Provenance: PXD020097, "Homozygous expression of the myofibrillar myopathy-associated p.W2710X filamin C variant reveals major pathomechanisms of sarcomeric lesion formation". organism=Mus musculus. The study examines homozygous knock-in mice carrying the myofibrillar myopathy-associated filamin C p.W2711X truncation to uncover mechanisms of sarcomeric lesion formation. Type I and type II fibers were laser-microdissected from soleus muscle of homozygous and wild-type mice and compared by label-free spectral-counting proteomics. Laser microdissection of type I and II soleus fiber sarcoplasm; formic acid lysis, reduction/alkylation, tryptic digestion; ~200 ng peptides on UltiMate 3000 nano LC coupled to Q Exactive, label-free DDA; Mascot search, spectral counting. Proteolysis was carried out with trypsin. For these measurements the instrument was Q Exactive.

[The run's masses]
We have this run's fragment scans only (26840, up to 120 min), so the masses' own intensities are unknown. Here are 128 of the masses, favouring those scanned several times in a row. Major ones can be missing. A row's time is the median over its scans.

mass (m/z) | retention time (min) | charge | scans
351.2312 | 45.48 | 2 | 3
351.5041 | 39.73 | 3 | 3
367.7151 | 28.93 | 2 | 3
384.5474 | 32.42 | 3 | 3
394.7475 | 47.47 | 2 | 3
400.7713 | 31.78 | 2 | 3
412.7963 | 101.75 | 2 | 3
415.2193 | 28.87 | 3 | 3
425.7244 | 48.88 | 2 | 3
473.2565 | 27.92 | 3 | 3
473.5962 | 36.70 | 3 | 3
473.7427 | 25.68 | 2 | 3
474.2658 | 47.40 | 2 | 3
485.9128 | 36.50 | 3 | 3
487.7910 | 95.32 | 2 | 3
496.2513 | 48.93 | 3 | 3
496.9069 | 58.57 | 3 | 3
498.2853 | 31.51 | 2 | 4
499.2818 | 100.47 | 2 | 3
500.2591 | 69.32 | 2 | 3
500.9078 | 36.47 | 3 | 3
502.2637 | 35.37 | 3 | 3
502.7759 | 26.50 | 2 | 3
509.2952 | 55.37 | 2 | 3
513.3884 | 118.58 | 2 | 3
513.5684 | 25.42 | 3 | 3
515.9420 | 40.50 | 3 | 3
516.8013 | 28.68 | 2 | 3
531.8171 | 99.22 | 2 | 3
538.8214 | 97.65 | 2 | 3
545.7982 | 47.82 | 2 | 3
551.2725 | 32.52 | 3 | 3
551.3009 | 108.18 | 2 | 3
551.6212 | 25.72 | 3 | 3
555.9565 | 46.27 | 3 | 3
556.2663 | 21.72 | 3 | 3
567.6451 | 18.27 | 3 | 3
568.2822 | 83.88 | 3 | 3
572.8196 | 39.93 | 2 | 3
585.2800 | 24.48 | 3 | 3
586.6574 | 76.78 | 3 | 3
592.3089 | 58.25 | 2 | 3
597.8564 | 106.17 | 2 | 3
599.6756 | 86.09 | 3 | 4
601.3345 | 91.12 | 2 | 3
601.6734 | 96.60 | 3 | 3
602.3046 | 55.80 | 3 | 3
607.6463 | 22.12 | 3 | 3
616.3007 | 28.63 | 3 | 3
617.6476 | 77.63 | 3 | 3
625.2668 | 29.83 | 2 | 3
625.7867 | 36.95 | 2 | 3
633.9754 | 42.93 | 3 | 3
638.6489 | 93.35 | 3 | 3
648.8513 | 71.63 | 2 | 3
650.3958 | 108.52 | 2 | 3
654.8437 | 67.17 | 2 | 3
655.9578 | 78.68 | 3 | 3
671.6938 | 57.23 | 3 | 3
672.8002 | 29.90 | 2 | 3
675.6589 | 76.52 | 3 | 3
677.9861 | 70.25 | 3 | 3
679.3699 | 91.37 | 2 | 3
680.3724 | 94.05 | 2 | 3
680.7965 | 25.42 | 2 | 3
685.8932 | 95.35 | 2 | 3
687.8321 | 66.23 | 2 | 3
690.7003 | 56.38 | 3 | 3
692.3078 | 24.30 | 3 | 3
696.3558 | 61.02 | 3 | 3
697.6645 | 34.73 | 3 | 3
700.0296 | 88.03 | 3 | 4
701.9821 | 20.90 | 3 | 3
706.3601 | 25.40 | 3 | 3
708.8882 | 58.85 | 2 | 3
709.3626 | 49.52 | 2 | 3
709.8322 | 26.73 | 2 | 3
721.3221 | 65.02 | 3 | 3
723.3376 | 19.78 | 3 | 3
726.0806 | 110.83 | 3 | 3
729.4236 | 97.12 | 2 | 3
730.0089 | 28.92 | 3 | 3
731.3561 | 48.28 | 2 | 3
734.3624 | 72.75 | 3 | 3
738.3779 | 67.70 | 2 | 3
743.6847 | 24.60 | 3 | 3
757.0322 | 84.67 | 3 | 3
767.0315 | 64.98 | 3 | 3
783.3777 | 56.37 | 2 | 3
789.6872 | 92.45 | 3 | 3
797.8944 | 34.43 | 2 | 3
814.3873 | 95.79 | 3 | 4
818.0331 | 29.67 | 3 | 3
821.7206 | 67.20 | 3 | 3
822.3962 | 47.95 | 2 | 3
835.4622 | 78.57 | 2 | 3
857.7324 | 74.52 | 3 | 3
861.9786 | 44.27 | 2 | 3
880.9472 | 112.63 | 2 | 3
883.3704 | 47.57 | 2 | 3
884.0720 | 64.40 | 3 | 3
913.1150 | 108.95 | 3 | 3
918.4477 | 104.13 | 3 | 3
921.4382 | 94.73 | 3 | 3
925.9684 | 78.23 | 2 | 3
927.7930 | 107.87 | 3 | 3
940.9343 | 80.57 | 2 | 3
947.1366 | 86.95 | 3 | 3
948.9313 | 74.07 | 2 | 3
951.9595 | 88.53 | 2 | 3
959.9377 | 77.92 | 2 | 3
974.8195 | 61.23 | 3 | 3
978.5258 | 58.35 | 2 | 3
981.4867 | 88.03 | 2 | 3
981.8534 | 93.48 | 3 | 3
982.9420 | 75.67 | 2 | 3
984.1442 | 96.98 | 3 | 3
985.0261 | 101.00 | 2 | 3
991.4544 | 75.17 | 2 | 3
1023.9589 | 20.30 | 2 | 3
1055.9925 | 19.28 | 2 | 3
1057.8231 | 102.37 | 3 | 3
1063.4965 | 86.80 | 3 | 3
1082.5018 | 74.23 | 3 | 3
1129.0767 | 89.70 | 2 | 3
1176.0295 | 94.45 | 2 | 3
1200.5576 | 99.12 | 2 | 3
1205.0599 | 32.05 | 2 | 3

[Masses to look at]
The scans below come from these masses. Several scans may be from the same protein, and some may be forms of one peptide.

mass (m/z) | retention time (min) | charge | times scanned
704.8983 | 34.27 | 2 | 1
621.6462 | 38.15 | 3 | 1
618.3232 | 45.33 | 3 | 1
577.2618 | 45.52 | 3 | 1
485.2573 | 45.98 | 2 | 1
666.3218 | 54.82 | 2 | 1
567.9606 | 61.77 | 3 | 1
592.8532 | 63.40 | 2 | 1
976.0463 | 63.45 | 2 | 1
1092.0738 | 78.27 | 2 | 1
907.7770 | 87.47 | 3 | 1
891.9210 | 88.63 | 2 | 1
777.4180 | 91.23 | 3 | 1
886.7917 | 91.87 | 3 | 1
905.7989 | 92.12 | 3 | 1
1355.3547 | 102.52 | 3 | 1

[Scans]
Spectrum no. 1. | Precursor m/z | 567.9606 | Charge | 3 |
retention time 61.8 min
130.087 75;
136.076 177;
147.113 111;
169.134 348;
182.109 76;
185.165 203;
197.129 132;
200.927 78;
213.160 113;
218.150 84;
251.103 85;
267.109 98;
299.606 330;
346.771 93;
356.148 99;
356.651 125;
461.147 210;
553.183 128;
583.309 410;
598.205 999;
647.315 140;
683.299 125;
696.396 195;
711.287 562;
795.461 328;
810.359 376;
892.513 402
Assigned peaks: 147.113 is y1+, 218.150 is y2+, 583.309 is y5+, 696.396 is y6+, 795.461 is y7+, 892.513 is y8+, 461.147 is b3+, 598.205 is b4+, 299.606 is b4++, 711.287 is b5+, 356.148 is b5++, 810.359 is b6+, 130.087 is y1-NH3+, 169.134 is int VP-CO, 185.165 is int LV-CO, 197.129 is int VP, 213.160 is int LV, 267.109 is int EH, 136.076 is imm. Y
Ranked matches:
  (cam)-C(cam)NEHLVPVLTYTAK - 70%
Protein: Titin (Ttn, A2ASS6), if the peptide is right

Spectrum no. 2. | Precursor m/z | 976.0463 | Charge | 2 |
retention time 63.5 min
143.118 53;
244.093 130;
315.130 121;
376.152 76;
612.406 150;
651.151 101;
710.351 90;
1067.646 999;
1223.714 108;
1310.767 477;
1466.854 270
Assigned peaks: 612.406 is y6+, 1067.646 is y11+, 1310.767 is y13+, 1466.854 is y15+, 710.351 is b8-H2O+, 143.118 is a2+, 244.093 is int NE, 315.130 is int NEA
Ranked matches:
  AVNEAGVSK(fo)PSATVGPVIVK - 40%
Protein: Titin (Ttn, A2ASS6), if the peptide is right

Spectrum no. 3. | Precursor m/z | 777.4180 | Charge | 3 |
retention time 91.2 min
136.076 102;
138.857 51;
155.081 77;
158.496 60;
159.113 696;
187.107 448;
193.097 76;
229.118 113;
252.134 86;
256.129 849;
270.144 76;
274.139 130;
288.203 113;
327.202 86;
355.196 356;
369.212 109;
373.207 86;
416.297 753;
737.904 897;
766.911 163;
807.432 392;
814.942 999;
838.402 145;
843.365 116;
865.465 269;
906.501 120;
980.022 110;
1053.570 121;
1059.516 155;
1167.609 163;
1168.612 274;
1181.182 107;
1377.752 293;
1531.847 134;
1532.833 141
Assigned peaks: 416.297 is y3+, 807.432 is y6+, 906.501 is y7+, 1053.570 is y8+, 1167.609 is y9+, 1377.752 is y11+, 737.904 is y12++, 814.942 is y14++, 865.465 is y15++, 187.107 is b2+, 274.139 is b3+, 373.207 is b4+, 256.129 is b3-H2O+, 355.196 is b4-H2O+, 159.113 is a2+, 155.081 is int PG, 229.118 is int LD, 252.134 is int PGP
Ranked matches:
  SVSVLDTPGPPINFVFEDIRK - 99%
Protein: Titin (Ttn, A2ASS6)

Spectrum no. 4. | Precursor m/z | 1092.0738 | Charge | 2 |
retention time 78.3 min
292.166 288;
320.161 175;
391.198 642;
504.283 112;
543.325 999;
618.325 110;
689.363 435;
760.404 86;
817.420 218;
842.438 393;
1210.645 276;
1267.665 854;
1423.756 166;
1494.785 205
Assigned peaks: 543.325 is y5+, 842.438 is y8+, 1210.645 is y12+, 1267.665 is y13+, 1423.756 is y15+, 1494.785 is y16+, 320.161 is b2+, 391.198 is b3+, 504.283 is b4+, 618.325 is b5+, 689.363 is b6+, 760.404 is b7+, 817.420 is b8+, 292.166 is a2+
Ranked matches:
  (cam)-VYAINAAGVGPASLPSDPVTAR - 75%
Protein: Titin (Ttn, A2ASS6), if the peptide is right

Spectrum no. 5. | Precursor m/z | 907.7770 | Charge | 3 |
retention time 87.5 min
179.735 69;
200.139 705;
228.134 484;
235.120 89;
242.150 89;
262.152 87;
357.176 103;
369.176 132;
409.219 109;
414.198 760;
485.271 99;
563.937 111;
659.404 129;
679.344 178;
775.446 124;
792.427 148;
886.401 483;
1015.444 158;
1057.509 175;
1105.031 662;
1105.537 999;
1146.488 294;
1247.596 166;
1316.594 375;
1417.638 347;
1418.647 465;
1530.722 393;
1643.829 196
Assigned peaks: 409.219 is y3+, 886.401 is y7+, 1015.444 is y8+, 1146.488 is y9+, 1316.594 is y11+, 1417.638 is y12+, 1530.722 is y13+, 1105.031 is y19++, 1247.596 is y22++, 228.134 is b2+, 357.176 is b3+, 414.198 is b4+, 200.139 is a2+, 679.344 is int PTTEHL, 1105.537 is y19++ isotope, 1418.647 is y12+ isotope
Ranked matches:
  (cam)-VAEGVPTTEHLLTGLMEGQEYSFR - 70%
Protein: Titin (Ttn, A2ASS6), if the peptide is right

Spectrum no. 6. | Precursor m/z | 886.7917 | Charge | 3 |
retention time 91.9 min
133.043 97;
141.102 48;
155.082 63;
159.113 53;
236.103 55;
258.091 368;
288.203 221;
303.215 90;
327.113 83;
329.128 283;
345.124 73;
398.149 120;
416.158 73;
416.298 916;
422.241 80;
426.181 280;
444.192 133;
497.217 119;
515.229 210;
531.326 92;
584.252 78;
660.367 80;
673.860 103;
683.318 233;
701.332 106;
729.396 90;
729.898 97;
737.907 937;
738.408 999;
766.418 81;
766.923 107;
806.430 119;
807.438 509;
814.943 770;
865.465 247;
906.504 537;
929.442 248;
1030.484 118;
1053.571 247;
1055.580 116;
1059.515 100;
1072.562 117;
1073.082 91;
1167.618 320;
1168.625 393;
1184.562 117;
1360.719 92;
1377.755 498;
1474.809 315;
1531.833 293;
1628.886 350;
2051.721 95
Against scan 3, this peptide measures about 328.12 Da heavier. Shared peaks include that scan's y6+, y7+, y8+, y9+, y11+, y12++, y14++ and y15++. Moved by the same mass: scan 3's b2+ to 515.229 (b5+ here), b4+ to 701.332 (b7+ here).
Assigned peaks: 303.215 is y2+, 416.298 is y3+, 531.326 is y4+, 660.367 is y5+, 807.438 is y6+, 906.504 is y7+, 1053.571 is y8+, 1167.618 is y9+, 1377.755 is y11+, 1474.809 is y12+, 737.907 is y12++, 1531.833 is y13+, 766.418 is y13++, 1628.886 is y14+, 814.943 is y14++, 865.465 is y15++, 329.128 is b3+, 416.158 is b4+, 515.229 is b5+, 701.332 is b7+, 929.442 is b9+, 1030.484 is b10+, 1184.562 is b12+, 1360.719 is y11-NH3+, 729.396 is y12-NH3++, 806.430 is y14-NH3++, 398.149 is b4-H2O+, 497.217 is b5-H2O+, 584.252 is b6-H2O+, 683.318 is b7-H2O+, 141.102 is a2+, 155.082 is int PG, 258.091 is int PC(cam), 327.113 is int PC(cam)S-H2O, 345.124 is int PC(cam)S, 422.241 is int PPIN, 444.192 is int PC(cam)SV, 133.043 is imm. C(cam), 729.898 is y12-NH3++ isotope, 738.408 is y12++ isotope, 766.923 is y13++ isotope, 1168.625 is y9+ isotope
Ranked matches:
  APC(cam)SVSVLDTPGPPINFVFEDIRK - 99%
Protein: Titin (Ttn, A2ASS6)

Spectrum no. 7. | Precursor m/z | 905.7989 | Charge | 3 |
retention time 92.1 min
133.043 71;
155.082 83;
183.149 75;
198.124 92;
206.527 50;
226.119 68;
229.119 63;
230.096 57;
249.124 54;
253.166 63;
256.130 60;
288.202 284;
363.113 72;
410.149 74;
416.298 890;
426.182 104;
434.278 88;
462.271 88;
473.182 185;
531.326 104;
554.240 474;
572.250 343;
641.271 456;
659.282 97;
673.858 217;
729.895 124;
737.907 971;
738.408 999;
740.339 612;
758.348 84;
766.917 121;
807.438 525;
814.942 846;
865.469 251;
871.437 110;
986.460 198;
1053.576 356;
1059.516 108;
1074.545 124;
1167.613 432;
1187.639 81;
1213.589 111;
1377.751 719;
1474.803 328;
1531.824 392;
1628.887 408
Relative to scan 6, this peptide measures about 57.02 Da heavier. Recurring here: scan 6's y9+, y11+, y12+, y12++, y13+, y14+, y14++ and y15++. Shifted by that mass: scan 6's b4+ to 473.182, b5+ to 572.250, b7+ to 758.348, b9+ to 986.460.
Assigned peaks: 416.298 is y3+, 531.326 is y4+, 807.438 is y6+, 1053.576 is y8+, 1167.613 is y9+, 1377.751 is y11+, 1474.803 is y12+, 737.907 is y12++, 1531.824 is y13+, 1628.887 is y14+, 814.942 is y14++, 865.469 is y15++, 226.119 is b2+, 473.182 is b4+, 572.250 is b5+, 659.282 is b6+, 758.348 is b7+, 871.437 is b8+, 986.460 is b9+, 554.240 is b5-H2O+, 641.271 is b6-H2O+, 740.339 is b7-H2O+, 198.124 is a2+, 155.082 is int PG, 229.119 is int LD, 256.130 is int TPG, 462.271 is int PGPPI, 133.043 is imm. C(cam), 738.408 is y12++ isotope
Ranked matches:
  (cam)-APC(cam)SVSVLDTPGPPINFVFEDIRK - 75%
Protein: Titin (Ttn, A2ASS6), if the peptide is right

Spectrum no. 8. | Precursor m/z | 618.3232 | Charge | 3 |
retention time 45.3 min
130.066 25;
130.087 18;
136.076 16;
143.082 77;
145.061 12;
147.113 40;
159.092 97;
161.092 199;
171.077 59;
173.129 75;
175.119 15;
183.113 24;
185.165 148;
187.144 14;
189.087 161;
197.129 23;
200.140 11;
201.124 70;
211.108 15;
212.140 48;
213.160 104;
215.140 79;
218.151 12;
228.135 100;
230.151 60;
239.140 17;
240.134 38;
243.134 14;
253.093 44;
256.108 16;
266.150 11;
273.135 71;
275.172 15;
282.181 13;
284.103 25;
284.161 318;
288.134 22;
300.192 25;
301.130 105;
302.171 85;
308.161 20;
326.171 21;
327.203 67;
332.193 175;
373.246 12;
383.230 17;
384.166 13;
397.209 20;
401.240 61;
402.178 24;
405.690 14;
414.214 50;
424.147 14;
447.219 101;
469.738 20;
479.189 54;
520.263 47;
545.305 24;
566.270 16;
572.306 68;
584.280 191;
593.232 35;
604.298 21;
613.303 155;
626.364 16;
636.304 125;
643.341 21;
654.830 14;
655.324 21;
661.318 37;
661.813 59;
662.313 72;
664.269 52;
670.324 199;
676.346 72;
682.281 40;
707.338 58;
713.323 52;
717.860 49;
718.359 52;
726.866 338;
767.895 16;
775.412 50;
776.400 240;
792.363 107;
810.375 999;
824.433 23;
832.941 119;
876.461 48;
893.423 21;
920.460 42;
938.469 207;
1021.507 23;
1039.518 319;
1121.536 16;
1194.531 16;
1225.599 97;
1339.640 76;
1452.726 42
Assigned peaks: 147.113 is y1+, 218.151 is y2+, 275.172 is y3+, 332.193 is y4+, 447.219 is y5+, 584.280 is y6+, 713.323 is y7+, 810.375 is y8+, 405.690 is y8++, 938.469 is y9+, 469.738 is y9++, 1039.518 is y10+, 520.263 is y10++, 1225.599 is y11+, 613.303 is y11++, 1339.640 is y12+, 670.324 is y12++, 1452.726 is y13+, 726.866 is y13++, 776.400 is y14++, 832.941 is y15++, 876.461 is y16++, 189.087 is b2+, 302.171 is b3+, 401.240 is b4+, 130.087 is y1-NH3+, 200.140 is y2-H2O+, 201.124 is y2-NH3+, 566.270 is y6-H2O+, 792.363 is y8-H2O+, 920.460 is y9-H2O+, 1021.507 is y10-H2O+, 604.298 is y11-H2O++, 661.318 is y12-H2O++, 661.813 is y12-NH3++, 717.860 is y13-H2O++, 718.359 is y13-NH3++, 824.433 is y15-NH3++, 171.077 is b2-H2O+, 284.161 is b3-H2O+, 383.230 is b4-H2O+, 161.092 is a2+, 373.246 is a4+, 185.165 is int LV-CO, 212.140 is int TK-H2O, 213.160 is int LV, 228.135 is int LN, 230.151 is int TK, 253.093 is int HD, 273.135 is int NW-CO, 282.181 is int SLV-H2O, 288.134 is int WT, 300.192 is int SLV, 301.130 is int NW, 327.203 is int VLN, 384.166 is int NWT-H2O, 402.178 is int NWT, 414.214 is int LNW, 479.189 is int PEHD, 593.232 is int PEHDGG, 159.092 is imm. W, 662.313 is y12-NH3++ isotope
Ranked matches:
  TSLVLNWTKPEHDGGAK - 99%
Protein: Titin (Ttn, A2ASS6)

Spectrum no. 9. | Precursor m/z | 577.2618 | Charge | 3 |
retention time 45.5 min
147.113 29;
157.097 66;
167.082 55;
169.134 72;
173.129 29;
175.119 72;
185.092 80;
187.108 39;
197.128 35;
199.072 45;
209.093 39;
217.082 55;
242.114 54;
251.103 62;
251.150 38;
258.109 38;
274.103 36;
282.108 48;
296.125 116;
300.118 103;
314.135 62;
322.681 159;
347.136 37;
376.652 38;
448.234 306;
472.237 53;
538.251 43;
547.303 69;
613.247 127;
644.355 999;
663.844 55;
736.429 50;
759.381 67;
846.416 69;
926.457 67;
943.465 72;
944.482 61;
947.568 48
Assigned peaks: 175.119 is y1+, 448.234 is y3+, 547.303 is y4+, 644.355 is y5+, 322.681 is y5++, 759.381 is y6+, 846.416 is y7+, 943.465 is y8+, 472.237 is y8++, 258.109 is b3+, 157.097 is int PS-CO, 167.082 is int PS-H2O, 169.134 is int PV-CO, 185.092 is int PS, 197.128 is int PV, 199.072 is int ES-H2O, 217.082 is int ES, 274.103 is int GES, 282.108 is int PSD-H2O, 296.125 is int SEP-H2O, 300.118 is int PSD, 314.135 is int SEP, 613.247 is int PSEPSD
Ranked matches:
  AGESEPSEPSDPVLC(cam)R - 99%
Protein: Titin (Ttn, A2ASS6)

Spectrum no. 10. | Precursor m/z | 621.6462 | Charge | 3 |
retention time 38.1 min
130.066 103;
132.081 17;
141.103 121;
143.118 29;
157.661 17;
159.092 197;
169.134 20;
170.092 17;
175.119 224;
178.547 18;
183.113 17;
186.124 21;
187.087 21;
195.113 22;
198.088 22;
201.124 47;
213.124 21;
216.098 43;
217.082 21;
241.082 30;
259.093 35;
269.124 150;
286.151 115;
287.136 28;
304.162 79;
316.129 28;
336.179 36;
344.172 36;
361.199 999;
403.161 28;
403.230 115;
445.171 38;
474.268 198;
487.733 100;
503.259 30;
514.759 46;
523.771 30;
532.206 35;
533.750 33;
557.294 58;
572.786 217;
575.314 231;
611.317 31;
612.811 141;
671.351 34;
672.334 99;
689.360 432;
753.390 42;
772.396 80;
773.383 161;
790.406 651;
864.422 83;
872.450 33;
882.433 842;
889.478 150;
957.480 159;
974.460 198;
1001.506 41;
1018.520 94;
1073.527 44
Assigned peaks: 175.119 is y1+, 304.162 is y2+, 403.230 is y3+, 474.268 is y4+, 575.314 is y5+, 689.360 is y6+, 790.406 is y7+, 889.478 is y8+, 1018.520 is y9+, 186.124 is b1+, 974.460 is b7+, 487.733 is b7++, 1073.527 is b8+, 286.151 is y2-H2O+, 287.136 is y2-NH3+, 671.351 is y6-H2O+, 672.334 is y6-NH3+, 336.179 is y6-H2O++, 772.396 is y7-H2O+, 773.383 is y7-NH3+, 872.450 is y8-NH3+, 183.113 is int VT-H2O, 198.088 is int TN-H2O, 201.124 is int VT, 216.098 is int TN, 217.082 is int SE, 241.082 is int EE-H2O, 259.093 is int EE, 316.129 is int EW, 403.161 is int SEW, 445.171 is int EWE, 532.206 is int SEWE, 159.092 is imm. W
Ranked matches:
  (cam)-KKSEWEEVTNTAVER - 85%
Protein: Titin (Ttn, A2ASS6)

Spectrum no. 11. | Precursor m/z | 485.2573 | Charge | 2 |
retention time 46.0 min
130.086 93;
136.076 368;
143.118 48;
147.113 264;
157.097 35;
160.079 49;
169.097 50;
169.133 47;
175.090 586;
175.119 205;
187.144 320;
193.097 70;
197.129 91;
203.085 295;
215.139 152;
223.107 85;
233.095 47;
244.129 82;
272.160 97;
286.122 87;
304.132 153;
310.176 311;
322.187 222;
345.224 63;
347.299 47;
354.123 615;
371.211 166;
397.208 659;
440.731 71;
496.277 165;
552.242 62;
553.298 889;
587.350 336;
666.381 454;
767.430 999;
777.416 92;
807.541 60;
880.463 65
Assigned peaks: 147.113 is y1+, 310.176 is y2+, 397.208 is y3+, 496.277 is y4+, 553.298 is y5+, 666.381 is y6+, 767.430 is y7+, 203.085 is b2+, 304.132 is b3+, 130.086 is y1-NH3+, 880.463 is y8-H2O+, 440.731 is y8-H2O++, 286.122 is b3-H2O+, 175.090 is a2+, 157.097 is int GV, 187.144 is int TL-CO, 197.129 is int TL-H2O, 215.139 is int TL, 233.095 is int MT, 244.129 is int GVS, 272.160 is int TLG, 136.076 is imm. Y
Ranked matches:
  AMTLGVSYK - 99%
Protein: Titin (Ttn, A2ASS6)

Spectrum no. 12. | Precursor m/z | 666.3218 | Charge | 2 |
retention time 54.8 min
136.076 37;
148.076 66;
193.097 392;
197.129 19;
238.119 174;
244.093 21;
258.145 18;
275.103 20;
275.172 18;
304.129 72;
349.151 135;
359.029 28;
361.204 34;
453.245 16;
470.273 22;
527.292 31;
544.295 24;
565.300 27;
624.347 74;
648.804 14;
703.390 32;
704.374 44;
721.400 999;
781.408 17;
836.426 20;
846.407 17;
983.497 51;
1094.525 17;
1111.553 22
Assigned peaks: 470.273 is y4+, 527.292 is y5+, 624.347 is y6+, 721.400 is y7+, 361.204 is y7++, 836.426 is y8+, 983.497 is y9+, 1111.553 is y10+, 349.151 is b2+, 453.245 is y4-NH3+, 703.390 is y7-H2O+, 704.374 is y7-NH3+, 1094.525 is y10-NH3+, 193.097 is a1+, 136.076 is imm. Y
Ranked matches:
  (cam)-YQFDPPGPPTR - 90%
Protein: Titin (Ttn, A2ASS6)

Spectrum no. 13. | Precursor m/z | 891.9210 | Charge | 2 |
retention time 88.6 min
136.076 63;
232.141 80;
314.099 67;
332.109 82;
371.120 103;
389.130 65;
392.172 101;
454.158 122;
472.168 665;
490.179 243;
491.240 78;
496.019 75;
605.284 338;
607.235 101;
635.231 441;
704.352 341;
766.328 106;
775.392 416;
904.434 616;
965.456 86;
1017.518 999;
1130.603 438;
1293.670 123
Assigned peaks: 232.141 is y2+, 392.172 is y3+, 491.240 is y4+, 605.284 is y5+, 704.352 is y6+, 775.392 is y7+, 904.434 is y8+, 1017.518 is y9+, 1130.603 is y10+, 1293.670 is y11+, 332.109 is b3+, 389.130 is b4+, 490.179 is b5+, 766.328 is b7+, 314.099 is b3-H2O+, 371.120 is b4-H2O+, 472.168 is b5-H2O+, 635.231 is b6-H2O+, 136.076 is imm. Y
Ranked matches:
  (fo)-SDTGTYIIEAVNVC(cam)GR - 85%
Protein: Titin (Ttn, A2ASS6)

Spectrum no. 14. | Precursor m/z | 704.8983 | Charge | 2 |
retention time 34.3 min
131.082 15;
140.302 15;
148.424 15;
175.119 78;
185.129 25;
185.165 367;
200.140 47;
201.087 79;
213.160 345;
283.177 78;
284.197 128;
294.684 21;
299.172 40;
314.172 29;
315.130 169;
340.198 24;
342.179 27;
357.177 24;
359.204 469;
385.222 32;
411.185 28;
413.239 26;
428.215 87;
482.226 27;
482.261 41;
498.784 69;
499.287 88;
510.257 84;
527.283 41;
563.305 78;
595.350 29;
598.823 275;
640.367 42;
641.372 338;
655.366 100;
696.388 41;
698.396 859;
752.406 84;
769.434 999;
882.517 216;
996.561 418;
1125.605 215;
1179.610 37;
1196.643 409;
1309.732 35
Assigned peaks: 175.119 is y1+, 359.204 is y3+, 641.372 is y6+, 698.396 is y7+, 769.434 is y8+, 385.222 is y8++, 882.517 is y9+, 996.561 is y10+, 498.784 is y10++, 1125.605 is y11+, 563.305 is y11++, 1196.643 is y12+, 598.823 is y12++, 1309.732 is y13+, 655.366 is y13++, 213.160 is b2+, 284.197 is b3+, 413.239 is b4+, 527.283 is b5+, 640.367 is b6+, 342.179 is y3-NH3+, 752.406 is y8-NH3+, 1179.610 is y12-NH3+, 510.257 is b5-NH3+, 185.165 is a2+, 499.287 is a5+, 696.388 is prec-NH3++, 185.129 is int LA, 201.087 is int AE, 283.177 is int PGK, 299.172 is int NLA, 314.172 is int LAE, 315.130 is int AEN, 340.198 is int GPGK, 357.177 is int ENL, 428.215 is int LAEN
Ranked matches:
  VLAENLAGPGKPSR - 99%
Protein: Titin (Ttn, A2ASS6)

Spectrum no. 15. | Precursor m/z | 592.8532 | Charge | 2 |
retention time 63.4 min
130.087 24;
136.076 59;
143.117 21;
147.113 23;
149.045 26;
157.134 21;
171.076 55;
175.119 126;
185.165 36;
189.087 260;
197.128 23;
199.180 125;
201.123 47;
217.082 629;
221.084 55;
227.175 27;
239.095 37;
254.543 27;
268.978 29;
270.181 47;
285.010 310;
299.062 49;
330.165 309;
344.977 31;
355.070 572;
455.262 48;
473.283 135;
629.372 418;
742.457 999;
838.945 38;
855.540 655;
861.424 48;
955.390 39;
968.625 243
Assigned peaks: 175.119 is y1+, 473.283 is y4+, 629.372 is y5+, 742.457 is y6+, 855.540 is y7+, 968.625 is y8+, 217.082 is b2+, 330.165 is b3+, 189.087 is a2+, 199.180 is int LI-CO, 227.175 is int LI, 270.181 is int IK(fo), 455.262 is int IK(fo)NA
Ranked matches:
  SELIIK(fo)NALR - 90%
Protein: Titin (Ttn, A2ASS6)

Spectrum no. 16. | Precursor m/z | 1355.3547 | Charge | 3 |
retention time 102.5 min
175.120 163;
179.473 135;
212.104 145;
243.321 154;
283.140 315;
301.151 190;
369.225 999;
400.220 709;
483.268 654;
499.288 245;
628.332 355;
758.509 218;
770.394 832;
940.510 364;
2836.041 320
Assigned peaks: 175.120 is y1+, 369.225 is y3+, 483.268 is y4+, 770.394 is y6+, 301.151 is b3+, 400.220 is b4+, 499.288 is b5+, 628.332 is b6+, 940.510 is b9+, 212.104 is b2-H2O+, 283.140 is b3-H2O+
Ranked matches:
  (cam)-ATAVVEVNVLDKPGPPAAFDITDVTNESC(cam)LLTWNPPR - 40%
Protein: Titin (Ttn, A2ASS6), if the peptide is right

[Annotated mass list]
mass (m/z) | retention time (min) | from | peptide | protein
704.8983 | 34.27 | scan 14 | VLAENLAGPGKPSR | Ttn
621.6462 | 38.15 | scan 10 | (cam)-KKSEWEEVTNTAVER | Ttn
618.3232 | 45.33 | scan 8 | TSLVLNWTKPEHDGGAK | Ttn
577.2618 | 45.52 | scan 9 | AGESEPSEPSDPVLC(cam)R | Ttn
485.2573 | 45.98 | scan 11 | AMTLGVSYK | Ttn
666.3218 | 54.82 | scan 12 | (cam)-YQFDPPGPPTR | Ttn
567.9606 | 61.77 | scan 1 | (cam)-C(cam)NEHLVPVLTYTAK (uncertain) | Ttn, if the peptide is right
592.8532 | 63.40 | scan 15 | SELIIK(fo)NALR | Ttn
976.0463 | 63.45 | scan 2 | AVNEAGVSK(fo)PSATVGPVIVK (only a guess) | Ttn, if the peptide is right
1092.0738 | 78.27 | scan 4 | (cam)-VYAINAAGVGPASLPSDPVTAR (uncertain) | Ttn, if the peptide is right
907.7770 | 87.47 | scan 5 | (cam)-VAEGVPTTEHLLTGLMEGQEYSFR (uncertain) | Ttn, if the peptide is right
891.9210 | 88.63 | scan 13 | (fo)-SDTGTYIIEAVNVC(cam)GR | Ttn
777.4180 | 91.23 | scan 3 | SVSVLDTPGPPINFVFEDIRK | Ttn
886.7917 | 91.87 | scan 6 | APC(cam)SVSVLDTPGPPINFVFEDIRK | Ttn
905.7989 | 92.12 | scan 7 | (cam)-APC(cam)SVSVLDTPGPPINFVFEDIRK (uncertain) | Ttn, if the peptide is right
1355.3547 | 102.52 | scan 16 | (cam)-ATAVVEVNVLDKPGPPAAFDITDVTNESC(cam)LLTWNPPR (only a guess) | Ttn, if the peptide is right

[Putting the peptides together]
- Scans 3, 6, 8, 9, 10, 11, 12, 13, 14 and 15: 10 peptides of Titin (Ttn, A2ASS6). These scans cover residues 15545-15560, 15667-15677, 15746-15759, 15787-15803, 15852-15867, 16581-16604, 16948-16957, 17331-17345 and 18162-18170 of its 35213 residues. Scans 1, 2, 4, 5, 7 and 16 may belong here too.